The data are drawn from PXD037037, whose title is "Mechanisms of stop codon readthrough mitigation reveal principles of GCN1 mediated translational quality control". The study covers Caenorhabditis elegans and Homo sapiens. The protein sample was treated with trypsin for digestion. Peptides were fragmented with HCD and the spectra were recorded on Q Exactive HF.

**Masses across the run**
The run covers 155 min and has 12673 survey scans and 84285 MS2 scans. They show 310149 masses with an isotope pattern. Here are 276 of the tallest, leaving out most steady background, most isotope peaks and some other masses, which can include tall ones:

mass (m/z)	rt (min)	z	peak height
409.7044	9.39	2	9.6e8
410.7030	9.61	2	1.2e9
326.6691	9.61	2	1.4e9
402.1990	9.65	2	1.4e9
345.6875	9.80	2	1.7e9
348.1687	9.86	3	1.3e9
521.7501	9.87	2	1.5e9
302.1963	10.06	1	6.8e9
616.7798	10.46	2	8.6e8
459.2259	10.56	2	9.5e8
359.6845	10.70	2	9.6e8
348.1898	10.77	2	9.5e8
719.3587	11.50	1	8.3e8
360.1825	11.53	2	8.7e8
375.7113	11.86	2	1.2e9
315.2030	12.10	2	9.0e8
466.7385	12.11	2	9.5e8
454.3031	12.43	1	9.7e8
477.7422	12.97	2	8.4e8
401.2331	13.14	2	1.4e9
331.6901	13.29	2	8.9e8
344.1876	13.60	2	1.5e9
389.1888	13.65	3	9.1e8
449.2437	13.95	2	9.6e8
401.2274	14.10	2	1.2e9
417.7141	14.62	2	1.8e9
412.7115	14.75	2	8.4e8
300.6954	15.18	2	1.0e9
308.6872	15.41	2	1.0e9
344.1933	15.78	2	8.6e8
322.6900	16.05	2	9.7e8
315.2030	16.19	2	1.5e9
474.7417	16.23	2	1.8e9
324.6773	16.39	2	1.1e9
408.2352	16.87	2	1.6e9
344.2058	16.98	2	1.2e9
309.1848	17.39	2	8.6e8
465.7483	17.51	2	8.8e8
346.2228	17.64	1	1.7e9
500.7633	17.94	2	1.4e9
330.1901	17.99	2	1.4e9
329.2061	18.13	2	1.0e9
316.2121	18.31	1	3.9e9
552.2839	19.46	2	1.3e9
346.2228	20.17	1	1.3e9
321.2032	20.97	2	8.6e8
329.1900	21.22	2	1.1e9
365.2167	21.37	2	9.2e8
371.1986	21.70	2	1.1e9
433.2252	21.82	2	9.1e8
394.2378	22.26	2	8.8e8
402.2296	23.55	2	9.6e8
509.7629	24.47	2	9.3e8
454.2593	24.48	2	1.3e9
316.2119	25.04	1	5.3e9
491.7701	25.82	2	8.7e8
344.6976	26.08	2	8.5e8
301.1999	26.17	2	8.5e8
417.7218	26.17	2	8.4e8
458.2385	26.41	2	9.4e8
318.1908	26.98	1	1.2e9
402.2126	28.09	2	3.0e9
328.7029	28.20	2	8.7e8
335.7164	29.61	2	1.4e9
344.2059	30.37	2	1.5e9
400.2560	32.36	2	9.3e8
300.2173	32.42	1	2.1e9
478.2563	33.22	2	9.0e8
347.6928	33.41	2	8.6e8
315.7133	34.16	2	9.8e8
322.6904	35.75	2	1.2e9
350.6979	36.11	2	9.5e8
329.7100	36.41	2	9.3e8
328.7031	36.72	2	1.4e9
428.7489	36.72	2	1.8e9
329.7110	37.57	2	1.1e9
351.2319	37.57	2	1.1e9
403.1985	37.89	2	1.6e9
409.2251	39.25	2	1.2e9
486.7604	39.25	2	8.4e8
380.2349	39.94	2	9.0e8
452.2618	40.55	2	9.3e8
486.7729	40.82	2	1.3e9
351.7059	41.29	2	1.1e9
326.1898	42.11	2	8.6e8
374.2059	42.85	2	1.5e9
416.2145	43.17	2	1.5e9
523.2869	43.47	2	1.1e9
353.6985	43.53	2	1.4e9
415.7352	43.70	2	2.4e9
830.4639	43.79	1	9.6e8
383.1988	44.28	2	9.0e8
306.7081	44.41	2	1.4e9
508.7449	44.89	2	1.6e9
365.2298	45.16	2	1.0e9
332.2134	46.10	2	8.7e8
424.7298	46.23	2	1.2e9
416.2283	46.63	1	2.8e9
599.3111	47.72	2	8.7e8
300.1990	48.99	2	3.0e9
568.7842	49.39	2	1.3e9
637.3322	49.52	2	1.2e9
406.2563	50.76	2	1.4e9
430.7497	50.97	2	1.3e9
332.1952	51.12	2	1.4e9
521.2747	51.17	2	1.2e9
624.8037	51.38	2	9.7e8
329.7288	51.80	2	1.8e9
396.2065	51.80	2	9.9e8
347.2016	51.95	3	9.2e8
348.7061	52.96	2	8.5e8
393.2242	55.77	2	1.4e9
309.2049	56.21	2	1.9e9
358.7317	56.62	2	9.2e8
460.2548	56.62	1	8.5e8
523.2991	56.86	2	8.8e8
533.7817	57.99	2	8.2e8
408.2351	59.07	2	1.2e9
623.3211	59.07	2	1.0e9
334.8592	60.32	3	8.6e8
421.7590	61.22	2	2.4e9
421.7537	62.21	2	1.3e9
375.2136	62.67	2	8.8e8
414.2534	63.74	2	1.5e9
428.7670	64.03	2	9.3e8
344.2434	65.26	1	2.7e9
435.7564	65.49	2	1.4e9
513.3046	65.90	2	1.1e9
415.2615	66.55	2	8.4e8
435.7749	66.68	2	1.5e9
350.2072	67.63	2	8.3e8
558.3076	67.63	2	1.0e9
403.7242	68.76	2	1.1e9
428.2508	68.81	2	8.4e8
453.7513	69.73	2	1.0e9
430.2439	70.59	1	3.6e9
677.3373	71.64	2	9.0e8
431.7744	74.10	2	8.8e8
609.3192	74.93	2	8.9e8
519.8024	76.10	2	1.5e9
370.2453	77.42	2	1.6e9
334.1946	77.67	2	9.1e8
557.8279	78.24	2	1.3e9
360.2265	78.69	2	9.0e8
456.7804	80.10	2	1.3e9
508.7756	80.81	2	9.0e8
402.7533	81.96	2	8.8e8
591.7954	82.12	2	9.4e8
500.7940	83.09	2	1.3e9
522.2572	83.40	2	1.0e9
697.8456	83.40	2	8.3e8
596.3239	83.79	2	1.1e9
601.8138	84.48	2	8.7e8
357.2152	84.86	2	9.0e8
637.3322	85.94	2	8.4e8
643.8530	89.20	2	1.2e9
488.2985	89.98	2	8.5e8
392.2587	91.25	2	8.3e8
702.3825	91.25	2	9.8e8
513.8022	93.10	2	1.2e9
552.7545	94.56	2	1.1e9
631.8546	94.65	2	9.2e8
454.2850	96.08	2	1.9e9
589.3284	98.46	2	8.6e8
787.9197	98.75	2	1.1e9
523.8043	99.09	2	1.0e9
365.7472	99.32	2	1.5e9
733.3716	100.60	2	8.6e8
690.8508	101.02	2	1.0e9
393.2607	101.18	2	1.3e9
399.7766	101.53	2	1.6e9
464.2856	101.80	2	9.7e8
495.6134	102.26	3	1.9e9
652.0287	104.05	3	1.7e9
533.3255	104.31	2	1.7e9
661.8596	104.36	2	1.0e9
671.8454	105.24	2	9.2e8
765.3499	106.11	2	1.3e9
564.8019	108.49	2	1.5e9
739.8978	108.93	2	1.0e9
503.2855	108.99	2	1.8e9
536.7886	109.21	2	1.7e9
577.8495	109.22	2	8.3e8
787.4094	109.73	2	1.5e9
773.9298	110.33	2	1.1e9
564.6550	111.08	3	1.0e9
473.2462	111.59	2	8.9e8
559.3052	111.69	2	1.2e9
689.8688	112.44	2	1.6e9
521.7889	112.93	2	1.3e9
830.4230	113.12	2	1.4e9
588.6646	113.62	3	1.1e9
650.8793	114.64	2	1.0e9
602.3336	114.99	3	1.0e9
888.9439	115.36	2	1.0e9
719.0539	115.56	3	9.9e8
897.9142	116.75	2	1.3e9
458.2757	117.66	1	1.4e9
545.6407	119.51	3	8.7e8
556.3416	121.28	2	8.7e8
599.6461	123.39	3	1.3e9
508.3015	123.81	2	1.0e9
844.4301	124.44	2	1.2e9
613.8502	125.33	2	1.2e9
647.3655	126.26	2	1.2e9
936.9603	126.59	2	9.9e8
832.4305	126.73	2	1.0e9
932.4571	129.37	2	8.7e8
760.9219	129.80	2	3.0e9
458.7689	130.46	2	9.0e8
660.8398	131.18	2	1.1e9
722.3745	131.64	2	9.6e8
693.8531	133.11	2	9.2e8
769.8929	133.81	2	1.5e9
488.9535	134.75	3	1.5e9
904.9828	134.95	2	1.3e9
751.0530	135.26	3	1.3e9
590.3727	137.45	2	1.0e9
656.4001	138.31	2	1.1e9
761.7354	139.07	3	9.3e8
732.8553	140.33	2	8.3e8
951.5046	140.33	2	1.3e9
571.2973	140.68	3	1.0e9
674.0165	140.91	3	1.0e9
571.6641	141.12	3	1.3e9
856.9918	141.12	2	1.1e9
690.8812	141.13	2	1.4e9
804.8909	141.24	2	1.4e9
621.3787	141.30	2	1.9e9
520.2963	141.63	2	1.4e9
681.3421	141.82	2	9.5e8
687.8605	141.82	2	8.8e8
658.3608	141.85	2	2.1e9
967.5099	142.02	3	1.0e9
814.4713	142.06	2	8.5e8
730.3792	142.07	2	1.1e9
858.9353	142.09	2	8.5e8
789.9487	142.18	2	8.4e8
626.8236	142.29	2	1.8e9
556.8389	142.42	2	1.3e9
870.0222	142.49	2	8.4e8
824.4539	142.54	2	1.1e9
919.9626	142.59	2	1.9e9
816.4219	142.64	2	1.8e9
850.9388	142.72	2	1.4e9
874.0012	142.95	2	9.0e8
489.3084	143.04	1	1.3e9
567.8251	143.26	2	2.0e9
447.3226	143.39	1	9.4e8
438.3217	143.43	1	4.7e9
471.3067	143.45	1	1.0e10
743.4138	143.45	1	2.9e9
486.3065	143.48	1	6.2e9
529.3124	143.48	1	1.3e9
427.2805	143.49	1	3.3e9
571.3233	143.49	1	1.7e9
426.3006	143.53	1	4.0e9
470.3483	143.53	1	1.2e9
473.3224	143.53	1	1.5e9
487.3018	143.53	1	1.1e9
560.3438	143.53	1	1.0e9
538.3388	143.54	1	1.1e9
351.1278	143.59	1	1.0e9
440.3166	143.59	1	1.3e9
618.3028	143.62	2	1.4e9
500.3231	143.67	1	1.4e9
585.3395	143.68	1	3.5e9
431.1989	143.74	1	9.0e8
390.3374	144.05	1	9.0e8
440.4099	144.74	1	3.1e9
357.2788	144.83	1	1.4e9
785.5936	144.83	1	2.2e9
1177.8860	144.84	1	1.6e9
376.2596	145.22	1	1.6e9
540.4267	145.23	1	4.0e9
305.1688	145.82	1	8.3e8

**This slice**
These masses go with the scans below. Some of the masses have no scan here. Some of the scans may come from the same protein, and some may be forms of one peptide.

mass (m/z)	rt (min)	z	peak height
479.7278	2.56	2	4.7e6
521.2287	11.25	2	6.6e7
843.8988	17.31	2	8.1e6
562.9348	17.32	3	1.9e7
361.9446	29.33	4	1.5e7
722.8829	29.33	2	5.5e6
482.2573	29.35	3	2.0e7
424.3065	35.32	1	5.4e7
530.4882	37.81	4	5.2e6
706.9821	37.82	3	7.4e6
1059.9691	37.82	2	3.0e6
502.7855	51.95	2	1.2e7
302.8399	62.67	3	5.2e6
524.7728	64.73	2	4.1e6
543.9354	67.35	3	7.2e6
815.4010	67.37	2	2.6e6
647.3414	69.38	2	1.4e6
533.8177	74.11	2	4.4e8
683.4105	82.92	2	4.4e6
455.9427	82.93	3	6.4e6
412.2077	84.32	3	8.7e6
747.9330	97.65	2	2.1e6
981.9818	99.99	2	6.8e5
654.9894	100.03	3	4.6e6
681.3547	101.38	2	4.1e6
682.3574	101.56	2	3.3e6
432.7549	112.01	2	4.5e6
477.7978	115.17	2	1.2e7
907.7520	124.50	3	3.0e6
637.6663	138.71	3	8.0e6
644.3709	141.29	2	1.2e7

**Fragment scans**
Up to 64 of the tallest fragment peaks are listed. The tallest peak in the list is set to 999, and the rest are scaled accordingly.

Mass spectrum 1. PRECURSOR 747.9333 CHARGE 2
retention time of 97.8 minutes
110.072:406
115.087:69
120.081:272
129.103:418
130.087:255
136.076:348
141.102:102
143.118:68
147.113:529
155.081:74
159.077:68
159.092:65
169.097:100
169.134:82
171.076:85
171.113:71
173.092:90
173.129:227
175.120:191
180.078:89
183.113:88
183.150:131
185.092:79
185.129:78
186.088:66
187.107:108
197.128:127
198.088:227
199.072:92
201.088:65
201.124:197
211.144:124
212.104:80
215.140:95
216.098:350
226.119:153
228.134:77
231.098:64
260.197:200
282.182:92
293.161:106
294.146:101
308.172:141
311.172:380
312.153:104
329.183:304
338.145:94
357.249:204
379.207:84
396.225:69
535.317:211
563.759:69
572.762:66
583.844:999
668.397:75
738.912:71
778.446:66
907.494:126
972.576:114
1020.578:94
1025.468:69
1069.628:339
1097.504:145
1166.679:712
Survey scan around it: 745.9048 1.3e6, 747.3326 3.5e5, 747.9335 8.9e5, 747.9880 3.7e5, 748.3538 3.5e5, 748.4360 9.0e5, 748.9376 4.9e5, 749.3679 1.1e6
Leading candidate: QSLPPGIQVK(+58.01)ELK (65%)
Fragment assignments: {"y1-H2O": 129.10, "y1-NH3": 130.09, "internal GI-CO": 143.12, "y1": 147.11, "internal PG": 155.08, "internal GI": 171.11, "internal SL-CO": 173.13, "internal SL-H2O": 183.11, "internal LP-CO": 183.15, "b2-H2O": 198.09, "b2-NH3": 199.07, "internal SL": 201.12, "internal LP": 211.14, "b2": 216.10, "internal QV": 228.13, "y2": 260.20, "b3-H2O": 311.17, "b3-NH3": 312.15, "b3": 329.18, "internal PGIQ": 396.23, "y9++": 535.32, "y10++": 583.84, "y8": 972.58, "y9": 1069.63, "y10": 1166.68}

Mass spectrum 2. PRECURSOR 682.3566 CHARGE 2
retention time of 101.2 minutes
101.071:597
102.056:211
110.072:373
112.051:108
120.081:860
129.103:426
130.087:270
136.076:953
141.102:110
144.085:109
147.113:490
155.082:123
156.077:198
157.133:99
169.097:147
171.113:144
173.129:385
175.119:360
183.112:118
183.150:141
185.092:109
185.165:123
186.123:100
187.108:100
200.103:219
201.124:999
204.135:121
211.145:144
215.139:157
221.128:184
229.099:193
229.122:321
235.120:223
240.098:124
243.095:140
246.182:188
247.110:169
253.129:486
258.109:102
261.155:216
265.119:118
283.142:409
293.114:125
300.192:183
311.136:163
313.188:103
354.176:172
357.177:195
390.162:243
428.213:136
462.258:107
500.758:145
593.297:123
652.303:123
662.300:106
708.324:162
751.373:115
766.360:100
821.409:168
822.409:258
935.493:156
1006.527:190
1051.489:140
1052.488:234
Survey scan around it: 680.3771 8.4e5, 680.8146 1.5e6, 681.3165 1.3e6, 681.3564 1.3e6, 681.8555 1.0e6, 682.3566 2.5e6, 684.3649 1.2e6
Leading candidate: VEQAILDMSEVK selected as M+2 (99%)
Fragment assignments: {"imm(Q)": 101.07, "imm(E)": 102.06, "y1-H2O": 129.10, "y1-NH3": 130.09, "y1": 147.11, "a2": 201.12, "b2": 229.12, "y2": 246.18, "internal QAI": 313.19, "b3": 357.18, "b4": 428.21, "y4": 462.26, "y5": 593.30, "y6": 708.32, "y7": 821.41, "y7 isotope": 822.41}

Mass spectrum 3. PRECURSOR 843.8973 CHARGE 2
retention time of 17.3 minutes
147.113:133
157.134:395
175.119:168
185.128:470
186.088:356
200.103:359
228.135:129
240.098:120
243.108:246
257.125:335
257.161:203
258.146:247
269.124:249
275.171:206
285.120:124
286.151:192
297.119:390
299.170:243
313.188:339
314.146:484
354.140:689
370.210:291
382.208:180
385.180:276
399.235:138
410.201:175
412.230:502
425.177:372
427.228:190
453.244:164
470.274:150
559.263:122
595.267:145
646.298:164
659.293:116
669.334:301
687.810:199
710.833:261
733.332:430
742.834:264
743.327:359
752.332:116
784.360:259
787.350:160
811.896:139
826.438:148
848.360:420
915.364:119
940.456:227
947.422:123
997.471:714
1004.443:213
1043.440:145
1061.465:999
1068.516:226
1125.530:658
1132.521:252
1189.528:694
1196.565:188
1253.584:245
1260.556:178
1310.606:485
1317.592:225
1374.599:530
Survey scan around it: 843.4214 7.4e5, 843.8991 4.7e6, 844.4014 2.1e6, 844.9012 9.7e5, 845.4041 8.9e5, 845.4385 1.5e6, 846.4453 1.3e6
Leading candidate: IAQGGAGAGGVDSSM(+15.99)HQK (99%)
Fragment assignments: {"y1": 147.11, "a2": 157.13, "b2": 185.13, "internal QG": 186.09, "internal AQ": 200.10, "internal QGG": 243.11, "internal AQG": 257.13, "y2-H2O": 257.16, "y2-NH3": 258.15, "y2": 275.17, "b3": 313.19, "internal AQGG": 314.15, "b4": 370.21, "a5": 399.24, "b5-NH3": 410.20, "y3": 412.23, "b5": 427.23, "y4": 559.26, "y12++": 595.27, "y5": 646.30, "y14++": 659.29, "y6-CH4SO": 669.33, "y15++": 687.81, "y6": 733.33, "y16-H2O++": 742.83, "y16-NH3++": 743.33, "y7-CH4SO": 784.36, "y17++": 787.35, "precursor-CH4SO++": 811.90, "y7": 848.36, "y8": 947.42, "y10-CH4SO": 997.47, "y9": 1004.44, "y10-H2O": 1043.44, "y10": 1061.47, "y12-CH4SO": 1125.53, "y11": 1132.52, "y12": 1189.53, "y13-CH4SO": 1196.57, "y14-CH4SO": 1253.58, "y13": 1260.56, "y15-CH4SO": 1310.61, "y14": 1317.59, "y15": 1374.60}

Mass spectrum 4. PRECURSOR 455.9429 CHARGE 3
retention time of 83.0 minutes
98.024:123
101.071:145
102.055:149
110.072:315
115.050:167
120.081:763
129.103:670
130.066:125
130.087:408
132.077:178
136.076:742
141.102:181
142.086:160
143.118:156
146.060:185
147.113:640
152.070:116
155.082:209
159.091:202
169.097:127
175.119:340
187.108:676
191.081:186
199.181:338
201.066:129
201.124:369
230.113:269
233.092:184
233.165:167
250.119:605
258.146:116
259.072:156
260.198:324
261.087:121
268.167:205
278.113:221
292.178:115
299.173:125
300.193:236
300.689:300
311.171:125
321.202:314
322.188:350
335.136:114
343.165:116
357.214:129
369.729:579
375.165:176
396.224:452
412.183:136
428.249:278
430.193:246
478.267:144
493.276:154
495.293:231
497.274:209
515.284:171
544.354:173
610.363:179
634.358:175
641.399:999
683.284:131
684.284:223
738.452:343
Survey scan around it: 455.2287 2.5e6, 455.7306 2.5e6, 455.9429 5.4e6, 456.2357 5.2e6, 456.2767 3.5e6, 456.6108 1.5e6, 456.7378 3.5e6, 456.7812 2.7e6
Leading candidate: LK(+58.01)QSLPPGIQVK (75%)
Fragment assignments: {"imm(Q)": 101.07, "y1-H2O": 129.10, "y1-NH3": 130.09, "b2-NH3++": 142.09, "y1": 147.11, "b4++": 258.15, "internal PGI": 268.17, "internal GIQ": 299.17, "b2": 300.19, "y6++": 321.20, "y3-NH3": 357.21, "y7++": 369.73, "internal PGIQ": 396.22, "b3": 428.25, "internal PPGIQ": 493.28, "internal PGIQV": 495.29, "b4-H2O": 497.27, "b4": 515.28, "y5": 544.35, "b11++": 610.36, "y6": 641.40, "y7": 738.45}

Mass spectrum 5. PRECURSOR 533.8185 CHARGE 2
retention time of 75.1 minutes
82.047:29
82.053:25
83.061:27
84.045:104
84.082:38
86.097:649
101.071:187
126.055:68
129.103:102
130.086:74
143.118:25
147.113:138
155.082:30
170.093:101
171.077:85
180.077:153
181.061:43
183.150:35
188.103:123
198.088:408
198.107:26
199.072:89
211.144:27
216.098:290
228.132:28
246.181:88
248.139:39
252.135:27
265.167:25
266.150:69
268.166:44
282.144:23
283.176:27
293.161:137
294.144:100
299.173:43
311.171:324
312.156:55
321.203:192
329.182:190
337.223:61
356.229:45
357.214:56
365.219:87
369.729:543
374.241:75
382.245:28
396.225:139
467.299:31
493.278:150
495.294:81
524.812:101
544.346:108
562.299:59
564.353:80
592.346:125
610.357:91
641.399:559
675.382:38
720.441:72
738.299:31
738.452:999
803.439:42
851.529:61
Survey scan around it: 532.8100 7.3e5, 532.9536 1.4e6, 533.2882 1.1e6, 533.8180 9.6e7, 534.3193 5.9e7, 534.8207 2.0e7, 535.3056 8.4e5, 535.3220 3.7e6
Leading candidate: QSLPPGIQVK (99%)
Fragment assignments: {"imm(Q-NH3)": 84.05, "imm(K-NH3)": 84.08, "imm(L/I)": 86.10, "a1": 101.07, "y1-H2O": 129.10, "y1-NH3": 130.09, "y1": 147.11, "internal PG": 155.08, "internal LP-CO": 183.15, "a2": 188.10, "b2-H2O": 198.09, "b2-NH3": 199.07, "internal LP": 211.14, "b2": 216.10, "internal QV": 228.13, "y2": 246.18, "internal PPG": 252.14, "internal PGI": 268.17, "internal GIQ": 299.17, "b3-H2O": 311.17, "b3-NH3": 312.16, "y6++": 321.20, "b3": 329.18, "y3-H2O": 356.23, "y3-NH3": 357.21, "internal LPPG": 365.22, "y7++": 369.73, "y3": 374.24, "internal PGIQ": 396.23, "internal PPGIQ": 493.28, "internal PGIQV": 495.29, "precursor-H2O++": 524.81, "y5": 544.35, "b6-H2O": 562.30, "internal PPGIQV": 592.35, "y6": 641.40, "b7-H2O": 675.38, "y7": 738.45, "b8-H2O": 803.44, "y8": 851.53}

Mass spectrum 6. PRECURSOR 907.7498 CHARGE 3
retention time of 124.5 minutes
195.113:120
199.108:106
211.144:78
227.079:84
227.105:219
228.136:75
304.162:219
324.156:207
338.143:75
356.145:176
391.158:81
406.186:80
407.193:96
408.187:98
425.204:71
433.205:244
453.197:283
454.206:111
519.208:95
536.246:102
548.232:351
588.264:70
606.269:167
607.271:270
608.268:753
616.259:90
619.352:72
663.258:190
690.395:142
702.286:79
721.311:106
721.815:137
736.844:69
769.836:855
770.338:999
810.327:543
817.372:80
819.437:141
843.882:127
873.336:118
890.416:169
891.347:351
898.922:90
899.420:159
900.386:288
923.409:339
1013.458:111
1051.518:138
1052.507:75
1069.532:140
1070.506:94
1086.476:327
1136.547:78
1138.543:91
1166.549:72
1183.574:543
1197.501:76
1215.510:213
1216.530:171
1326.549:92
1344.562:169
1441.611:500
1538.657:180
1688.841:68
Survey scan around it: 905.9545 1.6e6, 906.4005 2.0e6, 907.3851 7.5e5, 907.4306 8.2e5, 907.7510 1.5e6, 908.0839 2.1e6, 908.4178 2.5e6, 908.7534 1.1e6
Leading candidate: VALPTHAESYNPPEEYIFDDEER (99%)
Fragment assignments: {"internal PP": 195.11, "internal PT": 199.11, "internal LP": 211.14, "y2": 304.16, "internal PPE": 324.16, "internal HAE": 338.14, "internal PEE": 356.15, "y3": 433.21, "internal PPEE": 453.20, "internal PEEY": 519.21, "internal PTHAE": 536.25, "y4": 548.23, "y9++": 608.27, "internal PPEEY": 616.26, "b6": 619.35, "y5": 663.26, "b7": 690.40, "y11++": 721.31, "y11++ isotope": 721.82, "y12++": 769.84, "y12++ isotope": 770.34, "y6": 810.33, "b8": 819.44, "y7": 923.41, "b10-H2O": 1051.52, "b10": 1069.53, "y8": 1086.48, "b11-NH3": 1166.55, "b11": 1183.57, "y9-H2O": 1197.50, "y9": 1215.51, "y10-H2O": 1326.55, "y10": 1344.56, "y11": 1441.61, "y12": 1538.66}

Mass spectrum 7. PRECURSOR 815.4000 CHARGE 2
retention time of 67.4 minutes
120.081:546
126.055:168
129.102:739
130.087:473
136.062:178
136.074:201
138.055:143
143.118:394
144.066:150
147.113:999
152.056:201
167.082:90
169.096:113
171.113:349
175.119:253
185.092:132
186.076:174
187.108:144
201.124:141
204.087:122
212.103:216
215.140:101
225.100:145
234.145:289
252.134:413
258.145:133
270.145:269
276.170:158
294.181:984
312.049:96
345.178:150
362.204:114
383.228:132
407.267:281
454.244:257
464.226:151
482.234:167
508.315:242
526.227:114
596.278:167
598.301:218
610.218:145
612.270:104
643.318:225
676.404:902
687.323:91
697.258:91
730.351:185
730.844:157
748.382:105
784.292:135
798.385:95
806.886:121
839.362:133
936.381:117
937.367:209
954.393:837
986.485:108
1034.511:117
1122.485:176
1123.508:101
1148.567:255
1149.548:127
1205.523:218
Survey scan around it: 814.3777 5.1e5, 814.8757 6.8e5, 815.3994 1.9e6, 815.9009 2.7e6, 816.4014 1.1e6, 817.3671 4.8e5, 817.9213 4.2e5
Leading candidate: AVSSHNNEDPATLFK (99%)
Fragment assignments: {"imm(F)": 120.08, "y1-H2O": 129.10, "y1-NH3": 130.09, "a2": 143.12, "y1": 147.11, "internal PA": 169.10, "b2": 171.11, "internal VS": 187.11, "internal TL": 215.14, "internal SH": 225.10, "internal PAT-H2O": 252.13, "b3": 258.15, "internal PAT": 270.15, "y2-H2O": 276.17, "y2": 294.18, "b4": 345.18, "internal PATL": 383.23, "y3": 407.27, "a5": 454.24, "b5-H2O": 464.23, "b5": 482.23, "y4": 508.32, "b10++": 526.23, "b6": 596.28, "b12++": 612.27, "y11++": 643.32, "y6": 676.40, "y13++": 730.35, "precursor-NH3++": 806.89, "b8": 839.36, "b9-H2O": 936.38, "b9-NH3": 937.37, "b9": 954.39, "y9": 1034.51, "b11": 1122.49, "y10": 1148.57, "b12-H2O": 1205.52}

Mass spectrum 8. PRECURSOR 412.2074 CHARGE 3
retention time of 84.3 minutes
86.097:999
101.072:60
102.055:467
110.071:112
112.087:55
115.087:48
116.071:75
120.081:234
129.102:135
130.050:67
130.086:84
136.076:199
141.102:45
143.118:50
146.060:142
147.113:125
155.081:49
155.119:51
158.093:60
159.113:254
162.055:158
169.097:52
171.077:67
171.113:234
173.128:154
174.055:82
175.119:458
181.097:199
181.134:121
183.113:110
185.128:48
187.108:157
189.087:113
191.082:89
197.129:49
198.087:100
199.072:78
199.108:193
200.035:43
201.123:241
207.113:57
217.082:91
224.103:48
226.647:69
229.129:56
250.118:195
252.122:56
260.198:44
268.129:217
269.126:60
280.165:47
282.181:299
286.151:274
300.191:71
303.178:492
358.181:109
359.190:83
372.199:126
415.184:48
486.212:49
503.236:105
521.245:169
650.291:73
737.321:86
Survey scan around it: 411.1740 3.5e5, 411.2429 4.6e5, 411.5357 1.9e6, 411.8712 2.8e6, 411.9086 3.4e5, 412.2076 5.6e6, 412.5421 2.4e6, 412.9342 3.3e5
Leading candidate: LSVPTSEW(+31.99)QR (90%)
Fragment assignments: {"imm(L/I)": 86.10, "imm(Q)": 101.07, "imm(E)": 102.06, "imm(R-NH3)": 112.09, "y1-NH3": 158.09, "a2": 173.13, "y1": 175.12, "b2-H2O": 183.11, "b2": 201.12, "b3-H2O": 282.18, "y2-NH3": 286.15, "b3": 300.19, "y2": 303.18, "internal PTSE": 415.18, "y3-H2O": 503.24, "y3": 521.25, "y4": 650.29, "y5": 737.32}

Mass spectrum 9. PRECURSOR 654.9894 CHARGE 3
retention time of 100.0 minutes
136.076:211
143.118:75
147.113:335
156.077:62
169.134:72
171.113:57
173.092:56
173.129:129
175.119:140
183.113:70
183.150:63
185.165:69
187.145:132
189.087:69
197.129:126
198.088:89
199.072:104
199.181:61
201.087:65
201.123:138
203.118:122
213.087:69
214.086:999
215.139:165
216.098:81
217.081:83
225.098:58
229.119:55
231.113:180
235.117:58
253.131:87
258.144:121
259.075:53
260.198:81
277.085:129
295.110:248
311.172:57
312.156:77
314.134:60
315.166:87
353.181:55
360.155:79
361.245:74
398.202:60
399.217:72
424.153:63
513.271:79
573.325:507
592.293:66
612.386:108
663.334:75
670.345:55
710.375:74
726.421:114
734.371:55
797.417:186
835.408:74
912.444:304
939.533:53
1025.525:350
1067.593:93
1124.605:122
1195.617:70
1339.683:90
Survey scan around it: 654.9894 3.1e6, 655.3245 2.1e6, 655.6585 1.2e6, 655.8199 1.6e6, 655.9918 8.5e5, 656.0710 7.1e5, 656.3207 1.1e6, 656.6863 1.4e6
Leading candidate: FM(+15.99)ESLGSAVIDSHPDTLK (99%)
Fragment assignments: {"y1": 147.11, "internal GSA-H2O": 198.09, "internal GSA": 216.10, "b2-CH4SO": 231.11, "internal SLG": 258.14, "y2": 260.20, "b2": 295.11, "internal PDT": 314.13, "internal GSAV": 315.17, "b3-CH4SO": 360.16, "y3": 361.25, "y7++": 399.22, "b3": 424.15, "y9++": 513.27, "y5": 573.33, "y13++": 670.35, "y6": 710.38, "y7": 797.42, "y8": 912.44, "y9": 1025.53, "y10": 1124.61, "y11": 1195.62, "y13": 1339.68}

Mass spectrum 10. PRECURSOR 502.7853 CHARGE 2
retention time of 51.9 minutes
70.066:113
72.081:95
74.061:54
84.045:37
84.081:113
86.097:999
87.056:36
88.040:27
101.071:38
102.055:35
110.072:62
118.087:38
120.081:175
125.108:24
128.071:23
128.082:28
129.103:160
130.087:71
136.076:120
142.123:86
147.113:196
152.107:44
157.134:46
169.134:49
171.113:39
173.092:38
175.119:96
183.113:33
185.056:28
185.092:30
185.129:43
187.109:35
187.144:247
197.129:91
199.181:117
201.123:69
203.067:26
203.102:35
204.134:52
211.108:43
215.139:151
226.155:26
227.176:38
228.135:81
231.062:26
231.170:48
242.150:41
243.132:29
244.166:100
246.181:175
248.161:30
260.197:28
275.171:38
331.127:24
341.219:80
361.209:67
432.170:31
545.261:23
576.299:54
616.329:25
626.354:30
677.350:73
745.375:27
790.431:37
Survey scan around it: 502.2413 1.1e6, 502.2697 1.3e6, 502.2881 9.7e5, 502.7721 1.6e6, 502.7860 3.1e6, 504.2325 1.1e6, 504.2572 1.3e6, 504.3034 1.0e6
Leading candidate: none found

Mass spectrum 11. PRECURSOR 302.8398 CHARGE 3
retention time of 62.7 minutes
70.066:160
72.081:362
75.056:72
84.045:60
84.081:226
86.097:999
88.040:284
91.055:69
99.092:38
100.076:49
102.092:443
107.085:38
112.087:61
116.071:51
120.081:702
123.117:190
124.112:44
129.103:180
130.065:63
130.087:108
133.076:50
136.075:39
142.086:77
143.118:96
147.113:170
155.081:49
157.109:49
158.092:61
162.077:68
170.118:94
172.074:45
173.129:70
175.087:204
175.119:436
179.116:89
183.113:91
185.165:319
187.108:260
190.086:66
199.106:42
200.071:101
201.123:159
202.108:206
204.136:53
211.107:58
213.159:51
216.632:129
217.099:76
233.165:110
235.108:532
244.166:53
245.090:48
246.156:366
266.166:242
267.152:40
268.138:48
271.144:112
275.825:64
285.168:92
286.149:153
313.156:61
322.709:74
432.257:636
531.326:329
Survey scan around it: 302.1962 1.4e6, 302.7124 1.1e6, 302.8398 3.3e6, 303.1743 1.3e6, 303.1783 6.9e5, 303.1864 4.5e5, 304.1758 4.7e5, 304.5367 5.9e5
Leading candidate: DFLVK(+58.01)AR (75%)
Fragment assignments: {"imm(V)": 72.08, "imm(L/I)": 86.10, "a1": 88.04, "imm(R-NH3)": 112.09, "imm(F)": 120.08, "y1-H2O": 157.11, "y1-NH3": 158.09, "y1": 175.12, "internal LV-CO": 185.17, "internal LV": 213.16, "y3++": 216.63, "a2": 235.11, "b2-H2O": 245.09, "y2": 246.16, "y4++": 266.17, "y5++": 322.71, "y3": 432.26, "y4": 531.33}

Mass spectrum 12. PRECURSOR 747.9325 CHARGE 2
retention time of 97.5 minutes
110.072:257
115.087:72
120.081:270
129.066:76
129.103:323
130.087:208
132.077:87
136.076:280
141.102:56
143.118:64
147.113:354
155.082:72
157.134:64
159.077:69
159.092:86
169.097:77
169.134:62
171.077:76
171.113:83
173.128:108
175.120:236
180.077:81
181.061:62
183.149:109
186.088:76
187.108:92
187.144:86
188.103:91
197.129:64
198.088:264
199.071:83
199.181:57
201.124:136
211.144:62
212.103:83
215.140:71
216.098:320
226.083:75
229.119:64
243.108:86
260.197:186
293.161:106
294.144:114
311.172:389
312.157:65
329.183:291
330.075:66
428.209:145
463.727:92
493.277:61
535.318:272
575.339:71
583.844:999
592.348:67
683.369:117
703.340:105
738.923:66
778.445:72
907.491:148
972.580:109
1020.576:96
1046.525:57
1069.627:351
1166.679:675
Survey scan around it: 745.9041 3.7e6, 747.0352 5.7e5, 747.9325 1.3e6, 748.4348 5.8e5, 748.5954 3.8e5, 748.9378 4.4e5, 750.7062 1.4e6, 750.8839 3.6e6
Against scan 5, the neutral mass is about 428.23 Da heavier. Shared peaks include that scan's b2, b3 and y1. Shifted by that mass, divided by the ion's charge: scan 5's y5 to 972.58 (y8 here), y6 to 1069.63 (y9 here), y6++ to 535.32 (y9++ here), y7 to 1166.68 (y10 here), y7++ to 583.84 (y10++ here).
Leading candidate: QSLPPGIQVK(+58.01)ELK (75%)
Fragment assignments: {"y1-H2O": 129.10, "y1-NH3": 130.09, "internal GI-CO": 143.12, "y1": 147.11, "internal PG": 155.08, "internal GI": 171.11, "internal SL-CO": 173.13, "internal LP-CO": 183.15, "a2": 188.10, "b2-H2O": 198.09, "b2-NH3": 199.07, "internal SL": 201.12, "internal LP": 211.14, "b2": 216.10, "y2": 260.20, "b3-H2O": 311.17, "b3-NH3": 312.16, "b3": 329.18, "internal PPGIQ": 493.28, "y9++": 535.32, "y4": 575.34, "y10++": 583.84, "internal PPGIQV": 592.35, "precursor-H2O++": 738.92, "y8": 972.58, "y9": 1069.63, "y10": 1166.68}

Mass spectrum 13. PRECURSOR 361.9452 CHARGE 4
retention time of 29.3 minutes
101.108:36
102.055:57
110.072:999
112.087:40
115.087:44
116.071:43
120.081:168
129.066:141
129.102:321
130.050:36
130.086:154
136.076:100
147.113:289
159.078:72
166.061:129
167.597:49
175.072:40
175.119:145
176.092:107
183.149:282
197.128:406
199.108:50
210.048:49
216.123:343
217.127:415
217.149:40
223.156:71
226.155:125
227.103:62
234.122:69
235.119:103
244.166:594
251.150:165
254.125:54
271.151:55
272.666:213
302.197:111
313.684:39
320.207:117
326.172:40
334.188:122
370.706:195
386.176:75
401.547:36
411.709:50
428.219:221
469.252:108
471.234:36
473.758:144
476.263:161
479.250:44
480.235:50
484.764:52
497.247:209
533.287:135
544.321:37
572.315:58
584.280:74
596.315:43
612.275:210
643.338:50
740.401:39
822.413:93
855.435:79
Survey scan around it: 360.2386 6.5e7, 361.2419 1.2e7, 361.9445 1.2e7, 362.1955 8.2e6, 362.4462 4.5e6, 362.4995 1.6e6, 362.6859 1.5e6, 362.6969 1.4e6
Leading candidate: EIHPIDNRPEPK (99%)
Fragment assignments: {"imm(K)": 101.11, "a1": 102.06, "imm(H)": 110.07, "imm(R-NH3)": 112.09, "y1-H2O": 129.10, "y1-NH3": 130.09, "y1": 147.11, "y2-H2O": 226.16, "y2": 244.17, "y5++": 313.68, "internal PID": 326.17, "y6++": 370.71, "internal DNR": 386.18, "y10+++": 401.55, "y7++": 428.22, "b8-H2O++": 479.25, "y8++": 484.76, "internal NRPE": 497.25, "y9++": 533.29, "b5-H2O": 572.32, "internal PIDNR": 596.32, "y6": 740.40, "y7": 855.44}

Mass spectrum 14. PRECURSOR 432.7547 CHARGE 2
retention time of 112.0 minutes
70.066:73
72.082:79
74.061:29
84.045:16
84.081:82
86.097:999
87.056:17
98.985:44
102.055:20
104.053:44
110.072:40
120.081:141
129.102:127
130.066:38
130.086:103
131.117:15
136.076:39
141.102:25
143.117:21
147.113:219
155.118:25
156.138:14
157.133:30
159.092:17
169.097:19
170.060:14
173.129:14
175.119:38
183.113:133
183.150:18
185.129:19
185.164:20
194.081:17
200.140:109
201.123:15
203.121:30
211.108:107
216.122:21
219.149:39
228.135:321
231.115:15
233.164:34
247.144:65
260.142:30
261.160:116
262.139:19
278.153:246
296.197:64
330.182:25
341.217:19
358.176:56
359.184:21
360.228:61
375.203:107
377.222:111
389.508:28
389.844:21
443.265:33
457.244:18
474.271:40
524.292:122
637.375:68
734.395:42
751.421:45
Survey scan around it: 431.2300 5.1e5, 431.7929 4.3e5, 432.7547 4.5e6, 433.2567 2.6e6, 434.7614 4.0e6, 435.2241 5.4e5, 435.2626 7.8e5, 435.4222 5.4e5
Leading candidate: LNIFVMK (99%)
Fragment assignments: {"imm(V)": 72.08, "imm(K-NH3)": 84.08, "imm(L/I)": 86.10, "imm(N)": 87.06, "imm(M)": 104.05, "imm(F)": 120.08, "y1-H2O": 129.10, "y1-NH3": 130.09, "y1": 147.11, "a2": 200.14, "internal VM-CO": 203.12, "b2-NH3": 211.11, "internal FV-CO": 219.15, "b2": 228.14, "internal VM": 231.12, "internal IF-CO": 233.16, "internal FV": 247.14, "y2-H2O": 260.14, "internal IF": 261.16, "y2": 278.15, "b3": 341.22, "internal IFV": 360.23, "internal NIF": 375.20, "y3": 377.22, "internal NIFV": 474.27, "y4": 524.29, "y5": 637.38, "y6-NH3": 734.40, "y6": 751.42}

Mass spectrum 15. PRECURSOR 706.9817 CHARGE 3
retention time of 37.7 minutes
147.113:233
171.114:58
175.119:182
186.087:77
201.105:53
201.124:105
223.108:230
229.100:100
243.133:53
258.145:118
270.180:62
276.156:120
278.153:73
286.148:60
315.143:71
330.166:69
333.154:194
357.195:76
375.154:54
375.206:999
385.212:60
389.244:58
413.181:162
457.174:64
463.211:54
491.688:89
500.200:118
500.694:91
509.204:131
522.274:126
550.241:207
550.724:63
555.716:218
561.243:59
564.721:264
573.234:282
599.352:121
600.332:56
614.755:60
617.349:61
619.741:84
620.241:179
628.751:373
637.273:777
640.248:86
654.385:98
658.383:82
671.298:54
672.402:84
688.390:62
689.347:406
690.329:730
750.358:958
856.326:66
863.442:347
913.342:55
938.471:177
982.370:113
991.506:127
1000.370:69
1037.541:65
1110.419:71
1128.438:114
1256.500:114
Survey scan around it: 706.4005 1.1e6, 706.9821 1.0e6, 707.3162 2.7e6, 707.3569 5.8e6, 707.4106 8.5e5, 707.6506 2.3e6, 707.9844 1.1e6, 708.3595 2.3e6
Leading candidate: SYDHHTDGSQQILSSC(+57.02)QR (99%)
Fragment assignments: {"y1": 175.12, "internal LS": 201.12, "a2": 223.11, "y2-NH3": 286.15, "b8++": 457.17, "y3": 463.21, "b9-H2O++": 491.69, "b9++": 500.69, "y4": 550.24, "b10-H2O++": 555.72, "b10++": 564.72, "b11-H2O++": 619.74, "y5-NH3": 620.24, "b11++": 628.75, "y5": 637.27, "b5": 640.25, "y6": 750.36, "b7": 856.33, "y7": 863.44, "b8": 913.34, "b9-H2O": 982.37, "y8": 991.51, "b9": 1000.37, "b10-H2O": 1110.42, "b10": 1128.44, "b11": 1256.50}

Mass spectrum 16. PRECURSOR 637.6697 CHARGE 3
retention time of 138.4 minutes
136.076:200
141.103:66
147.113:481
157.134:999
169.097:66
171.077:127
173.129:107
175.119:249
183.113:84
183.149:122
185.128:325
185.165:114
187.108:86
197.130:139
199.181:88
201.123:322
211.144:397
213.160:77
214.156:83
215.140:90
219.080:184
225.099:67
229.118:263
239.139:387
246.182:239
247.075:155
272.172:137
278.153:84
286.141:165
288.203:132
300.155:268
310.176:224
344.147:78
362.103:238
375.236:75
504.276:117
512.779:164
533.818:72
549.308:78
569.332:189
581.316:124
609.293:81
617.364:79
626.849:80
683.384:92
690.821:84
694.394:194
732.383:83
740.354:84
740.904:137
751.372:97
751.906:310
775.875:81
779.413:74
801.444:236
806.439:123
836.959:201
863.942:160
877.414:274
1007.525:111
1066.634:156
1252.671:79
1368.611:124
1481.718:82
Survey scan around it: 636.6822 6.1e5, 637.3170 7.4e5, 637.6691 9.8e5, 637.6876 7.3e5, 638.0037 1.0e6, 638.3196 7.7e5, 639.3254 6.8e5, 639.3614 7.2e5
Leading candidate: ALDMDLDAPLRPDEIVK (99%)
Fragment assignments: {"y1": 147.11, "a2": 157.13, "b2": 185.13, "y2": 246.18, "b3": 300.16, "internal DLD": 344.15, "internal DMD": 362.10, "y9++": 533.82, "y10++": 569.33, "y11++": 626.85, "y12++": 683.38, "y13-NH3++": 732.38, "y13++": 740.90, "y15++": 863.94, "y9": 1066.63}

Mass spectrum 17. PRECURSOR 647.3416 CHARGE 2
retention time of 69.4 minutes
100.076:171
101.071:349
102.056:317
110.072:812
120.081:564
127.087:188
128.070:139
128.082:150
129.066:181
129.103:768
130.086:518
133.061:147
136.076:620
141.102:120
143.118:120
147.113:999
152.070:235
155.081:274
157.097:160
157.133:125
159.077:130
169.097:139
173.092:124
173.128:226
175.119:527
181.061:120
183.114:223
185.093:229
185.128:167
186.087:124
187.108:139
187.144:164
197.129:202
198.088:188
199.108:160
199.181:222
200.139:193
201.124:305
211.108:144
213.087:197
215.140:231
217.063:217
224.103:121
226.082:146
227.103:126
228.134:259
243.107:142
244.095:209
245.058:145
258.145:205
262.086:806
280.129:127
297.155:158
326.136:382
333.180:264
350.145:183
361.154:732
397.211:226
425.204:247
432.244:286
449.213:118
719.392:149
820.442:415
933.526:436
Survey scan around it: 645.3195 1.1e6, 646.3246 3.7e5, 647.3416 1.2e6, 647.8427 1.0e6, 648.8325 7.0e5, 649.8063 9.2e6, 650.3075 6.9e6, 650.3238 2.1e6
Leading candidate: M(+15.99)NVITSTVVGEK (99%)
Fragment assignments: {"imm(E)": 102.06, "y1-H2O": 129.10, "y1-NH3": 130.09, "y1": 147.11, "b2-CH4SO": 198.09, "b2-NH3": 245.06, "y2-H2O": 258.15, "b2": 262.09, "b3-CH4SO": 297.16, "y3": 333.18, "b3": 361.15, "y4": 432.24, "y7": 719.39, "y8": 820.44, "y9": 933.53}

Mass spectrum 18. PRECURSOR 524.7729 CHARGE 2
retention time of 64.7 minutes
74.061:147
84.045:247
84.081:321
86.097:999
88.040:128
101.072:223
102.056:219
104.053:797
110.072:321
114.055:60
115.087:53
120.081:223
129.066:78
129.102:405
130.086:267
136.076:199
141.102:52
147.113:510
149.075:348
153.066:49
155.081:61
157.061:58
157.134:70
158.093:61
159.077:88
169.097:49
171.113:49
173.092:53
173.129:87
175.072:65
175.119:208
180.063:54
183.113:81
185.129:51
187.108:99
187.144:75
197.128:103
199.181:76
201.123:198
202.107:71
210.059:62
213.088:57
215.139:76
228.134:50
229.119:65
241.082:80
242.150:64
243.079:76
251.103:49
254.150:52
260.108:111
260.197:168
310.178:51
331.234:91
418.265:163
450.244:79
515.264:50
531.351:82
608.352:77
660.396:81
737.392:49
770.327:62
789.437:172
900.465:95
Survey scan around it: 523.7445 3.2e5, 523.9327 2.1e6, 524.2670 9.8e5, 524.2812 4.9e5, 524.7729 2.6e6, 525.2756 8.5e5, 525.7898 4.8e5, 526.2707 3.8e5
Leading candidate: MQEELSALK (99%)
Fragment assignments: {"imm(E-H2O)": 84.05, "imm(K-NH3)": 84.08, "imm(L/I)": 86.10, "imm(Q)": 101.07, "imm(E)": 102.06, "imm(M)": 104.05, "y1-H2O": 129.10, "y1-NH3": 130.09, "y1": 147.11, "internal AL-CO": 157.13, "internal SA": 159.08, "internal AL": 185.13, "y4-NH3++": 201.12, "b2-NH3": 243.08, "b2": 260.11, "y2": 260.20, "y3": 331.23, "y4": 418.27, "y8-H2O++": 450.24, "y5": 531.35, "y6": 660.40, "y7": 789.44, "y8-NH3": 900.47}

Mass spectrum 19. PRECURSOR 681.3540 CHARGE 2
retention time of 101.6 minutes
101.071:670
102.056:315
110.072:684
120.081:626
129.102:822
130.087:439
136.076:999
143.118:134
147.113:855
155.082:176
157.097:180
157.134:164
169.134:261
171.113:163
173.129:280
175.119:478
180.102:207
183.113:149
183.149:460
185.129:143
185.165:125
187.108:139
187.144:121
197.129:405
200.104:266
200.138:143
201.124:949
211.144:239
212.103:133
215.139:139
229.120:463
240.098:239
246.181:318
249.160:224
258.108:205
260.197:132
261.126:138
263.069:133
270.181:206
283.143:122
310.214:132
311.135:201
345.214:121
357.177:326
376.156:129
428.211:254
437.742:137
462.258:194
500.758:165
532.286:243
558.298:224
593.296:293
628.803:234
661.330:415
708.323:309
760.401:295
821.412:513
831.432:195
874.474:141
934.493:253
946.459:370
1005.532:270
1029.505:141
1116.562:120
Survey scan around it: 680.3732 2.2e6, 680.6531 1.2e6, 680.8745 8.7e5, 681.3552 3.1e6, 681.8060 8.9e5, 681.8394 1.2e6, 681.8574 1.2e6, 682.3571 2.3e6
Leading candidate: VEQAILDMSEVK (99%)
Fragment assignments: {"imm(Q)": 101.07, "imm(E)": 102.06, "y1-H2O": 129.10, "y1-NH3": 130.09, "y1": 147.11, "a2": 201.12, "b2": 229.12, "y2": 246.18, "b3": 357.18, "b4": 428.21, "y4": 462.26, "y10-H2O++": 558.30, "y5": 593.30, "y6": 708.32, "y7": 821.41, "y8": 934.49, "y9": 1005.53, "y10-NH3": 1116.56}

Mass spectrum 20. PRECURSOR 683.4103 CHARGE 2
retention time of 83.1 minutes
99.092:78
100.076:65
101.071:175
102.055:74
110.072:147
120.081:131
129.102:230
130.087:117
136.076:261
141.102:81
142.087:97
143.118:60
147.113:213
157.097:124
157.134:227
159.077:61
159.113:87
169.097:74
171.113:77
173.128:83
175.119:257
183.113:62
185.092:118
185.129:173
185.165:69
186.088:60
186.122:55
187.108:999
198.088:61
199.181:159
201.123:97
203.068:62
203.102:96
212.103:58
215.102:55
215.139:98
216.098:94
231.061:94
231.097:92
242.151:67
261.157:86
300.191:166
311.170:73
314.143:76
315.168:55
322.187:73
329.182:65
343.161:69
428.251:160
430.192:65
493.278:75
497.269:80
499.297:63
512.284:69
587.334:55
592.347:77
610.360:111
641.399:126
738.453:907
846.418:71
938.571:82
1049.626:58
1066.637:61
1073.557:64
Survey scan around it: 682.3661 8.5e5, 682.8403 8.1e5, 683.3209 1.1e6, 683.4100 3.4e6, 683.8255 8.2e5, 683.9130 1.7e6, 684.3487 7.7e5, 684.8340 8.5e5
Leading candidate: LK(+58.01)QSLPPGIQVK (40%)
Fragment assignments: {"imm(Q)": 101.07, "y1-H2O": 129.10, "y1-NH3": 130.09, "y1": 147.11, "b2": 300.19, "internal QSL-H2O": 311.17, "internal QSL": 329.18, "b3": 428.25, "internal PPGIQ": 493.28, "b4-H2O": 497.27, "internal PPGIQV": 592.35, "b11++": 610.36, "y6": 641.40, "y7": 738.45, "y9": 938.57, "y10": 1066.64}

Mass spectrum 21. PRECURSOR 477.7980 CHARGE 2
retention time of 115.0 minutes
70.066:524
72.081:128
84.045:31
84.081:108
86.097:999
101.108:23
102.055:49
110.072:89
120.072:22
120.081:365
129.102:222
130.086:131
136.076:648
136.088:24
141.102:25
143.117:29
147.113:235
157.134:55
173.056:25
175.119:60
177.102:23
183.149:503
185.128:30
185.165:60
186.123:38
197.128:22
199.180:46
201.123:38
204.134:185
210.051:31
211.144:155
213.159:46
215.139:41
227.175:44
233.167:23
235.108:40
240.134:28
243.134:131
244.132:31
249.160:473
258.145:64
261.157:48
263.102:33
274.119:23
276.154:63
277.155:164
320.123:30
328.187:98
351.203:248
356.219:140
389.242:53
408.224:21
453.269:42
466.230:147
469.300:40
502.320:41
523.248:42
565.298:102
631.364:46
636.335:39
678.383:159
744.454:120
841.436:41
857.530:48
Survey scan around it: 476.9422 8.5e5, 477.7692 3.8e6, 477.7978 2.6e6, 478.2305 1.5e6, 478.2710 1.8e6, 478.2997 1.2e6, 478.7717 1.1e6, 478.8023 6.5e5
Leading candidate: PIIELLEK (99%)
Fragment assignments: {"imm(P)": 70.07, "imm(E-H2O)": 84.05, "imm(K-NH3)": 84.08, "imm(L/I)": 86.10, "imm(K)": 101.11, "imm(E)": 102.06, "y1-H2O": 129.10, "y1-NH3": 130.09, "y1": 147.11, "a2": 183.15, "b2": 211.14, "y2-H2O": 258.15, "y2": 276.15, "internal IIE": 356.22, "y3": 389.24, "b4": 453.27, "internal IIEL": 469.30, "y4": 502.32, "y5": 631.36, "y6": 744.45, "y7": 857.53}

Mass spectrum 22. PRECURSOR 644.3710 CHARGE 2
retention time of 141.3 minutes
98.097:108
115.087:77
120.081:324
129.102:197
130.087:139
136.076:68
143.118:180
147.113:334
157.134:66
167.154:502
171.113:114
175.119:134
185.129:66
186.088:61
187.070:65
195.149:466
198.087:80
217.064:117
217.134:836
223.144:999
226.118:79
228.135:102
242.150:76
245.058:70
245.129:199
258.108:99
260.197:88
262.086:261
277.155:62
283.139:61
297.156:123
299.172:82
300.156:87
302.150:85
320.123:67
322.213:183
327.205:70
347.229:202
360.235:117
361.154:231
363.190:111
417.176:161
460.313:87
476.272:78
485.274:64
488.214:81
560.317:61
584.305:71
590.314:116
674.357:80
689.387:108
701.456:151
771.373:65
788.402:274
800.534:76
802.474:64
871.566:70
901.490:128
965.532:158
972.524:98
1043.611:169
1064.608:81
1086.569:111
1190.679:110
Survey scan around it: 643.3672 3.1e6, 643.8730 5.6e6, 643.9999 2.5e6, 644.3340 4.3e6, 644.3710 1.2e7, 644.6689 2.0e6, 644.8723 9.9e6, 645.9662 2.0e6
Leading candidate: PFGDAVGALISIK (99%)
Fragment assignments: {"imm(F)": 120.08, "y1-H2O": 129.10, "y1-NH3": 130.09, "y1": 147.11, "a2": 217.13, "internal AVG": 228.14, "internal GAL": 242.15, "b2": 245.13, "y2": 260.20, "internal AVGA": 299.17, "b3": 302.15, "internal FGD": 320.12, "y3": 347.23, "b4": 417.18, "y4": 460.31, "b5": 488.21, "y7": 701.46, "y9": 871.57, "y11": 1043.61, "y12": 1190.68}

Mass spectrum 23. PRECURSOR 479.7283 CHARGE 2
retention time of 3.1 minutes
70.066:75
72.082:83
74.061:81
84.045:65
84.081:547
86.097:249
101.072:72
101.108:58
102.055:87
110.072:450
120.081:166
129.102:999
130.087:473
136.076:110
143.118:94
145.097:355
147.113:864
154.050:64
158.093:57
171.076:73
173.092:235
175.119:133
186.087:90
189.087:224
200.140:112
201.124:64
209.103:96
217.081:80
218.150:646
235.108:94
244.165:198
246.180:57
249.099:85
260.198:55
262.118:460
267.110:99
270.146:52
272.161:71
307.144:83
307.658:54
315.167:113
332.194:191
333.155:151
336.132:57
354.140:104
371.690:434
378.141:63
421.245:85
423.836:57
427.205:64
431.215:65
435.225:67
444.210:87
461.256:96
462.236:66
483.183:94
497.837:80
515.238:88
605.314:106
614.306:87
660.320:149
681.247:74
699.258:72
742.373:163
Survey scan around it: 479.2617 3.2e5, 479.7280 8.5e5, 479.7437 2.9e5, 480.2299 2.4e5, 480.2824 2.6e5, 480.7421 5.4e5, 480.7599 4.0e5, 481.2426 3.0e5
Leading candidate: SEHEESLK (70%) or SEHEESIK (30%)
Mass alone cannot separate the I and L versions.
Fragment assignments (best match): {"imm(E-H2O)": 84.05, "imm(K-NH3)": 84.08, "imm(L/I)": 86.10, "imm(K)": 101.11, "imm(E)": 102.06, "imm(H)": 110.07, "y1-H2O": 129.10, "y1-NH3": 130.09, "y1": 147.11, "a2": 189.09, "b2": 217.08, "y2": 260.20, "b3-H2O": 336.13, "b3": 354.14, "y6++": 371.69, "y7-H2O++": 427.21, "b4": 483.18, "y5": 605.31, "b6-H2O": 681.25, "b6": 699.26, "y6": 742.37}

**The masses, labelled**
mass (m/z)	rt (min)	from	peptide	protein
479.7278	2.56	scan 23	SEHEESLK (I or L uncertain)	nucb-1
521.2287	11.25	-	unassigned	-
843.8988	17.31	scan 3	IAQGGAGAGGVDSSM(+15.99)HQK	ile-1
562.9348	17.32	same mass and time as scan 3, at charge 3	IAQGGAGAGGVDSSM(+15.99)HQK	ile-1
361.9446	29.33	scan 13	EIHPIDNRPEPK	Y48B6A.1
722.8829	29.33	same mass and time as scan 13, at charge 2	EIHPIDNRPEPK	Y48B6A.1
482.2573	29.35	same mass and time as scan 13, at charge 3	EIHPIDNRPEPK	Y48B6A.1
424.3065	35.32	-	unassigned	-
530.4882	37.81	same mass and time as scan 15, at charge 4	SYDHHTDGSQQILSSC(+57.02)QR	ile-1
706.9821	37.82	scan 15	SYDHHTDGSQQILSSC(+57.02)QR	ile-1
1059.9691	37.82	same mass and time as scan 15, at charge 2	SYDHHTDGSQQILSSC(+57.02)QR	ile-1
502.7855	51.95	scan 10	unassigned	-
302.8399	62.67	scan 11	DFLVK(+58.01)AR (uncertain)	rpl-38, if the peptide is right
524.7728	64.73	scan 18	MQEELSALK	Si:ch211-1a19.3 (O18092)
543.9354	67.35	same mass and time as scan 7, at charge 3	AVSSHNNEDPATLFK	Domain of unknown function WSN domain-containing protein (O76623)
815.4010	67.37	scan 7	AVSSHNNEDPATLFK	Domain of unknown function WSN domain-containing protein (O76623)
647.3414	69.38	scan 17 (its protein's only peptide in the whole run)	M(+15.99)NVITSTVVGEK	paf-2 (rests on one peptide)
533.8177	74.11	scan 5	QSLPPGIQVK	rpl-38
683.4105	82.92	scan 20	LK(+58.01)QSLPPGIQVK (only a guess)	rpl-38, if the peptide is right
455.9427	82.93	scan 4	LK(+58.01)QSLPPGIQVK (uncertain)	rpl-38, if the peptide is right
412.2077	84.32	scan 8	LSVPTSEW(+31.99)QR	-
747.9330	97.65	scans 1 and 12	QSLPPGIQVK(+58.01)ELK (uncertain)	rpl-38, if the peptide is right
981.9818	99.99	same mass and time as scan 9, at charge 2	FM(+15.99)ESLGSAVIDSHPDTLK	Domain of unknown function WSN domain-containing protein (O76623)
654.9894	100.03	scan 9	FM(+15.99)ESLGSAVIDSHPDTLK	Domain of unknown function WSN domain-containing protein (O76623)
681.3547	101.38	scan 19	VEQAILDMSEVK	Domain of unknown function WSN domain-containing protein (O76623)
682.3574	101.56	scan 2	VEQAILDMSEVK selected as M+2	Domain of unknown function WSN domain-containing protein (O76623)
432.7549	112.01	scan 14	LNIFVMK	Domain of unknown function WSN domain-containing protein (O76623)
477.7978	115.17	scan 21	PIIELLEK	Domain of unknown function WSN domain-containing protein (O76623)
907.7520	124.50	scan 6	VALPTHAESYNPPEEYIFDDEER	Y48B6A.1
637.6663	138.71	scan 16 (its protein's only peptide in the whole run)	ALDMDLDAPLRPDEIVK	apd-3 (rests on one peptide)
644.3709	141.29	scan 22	PFGDAVGALISIK	Domain of unknown function WSN domain-containing protein (O76623)

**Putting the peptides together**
- Scans 2, 7, 9, 14, 19, 21 and 22: 6 peptides of Domain of unknown function WSN domain-containing protein (CELE_Y57G7A.6, O76623). These scans cover residues 49-63, 117-146, 222-229, 275-281 and 574-586 of its 891 residues.
- Scans 3 and 15: 2 peptides of ERGIC-53-like protein (ile-1, G5EDE8). These scans cover residues 158-175 and 410-427 of its 492 residues.
- Scans 6 and 13: 2 peptides of Ribosome biogenesis protein BOP1 homolog (Y48B6A.1, Q9U2A9). These scans cover residues 158-169 and 236-258 of its 674 residues.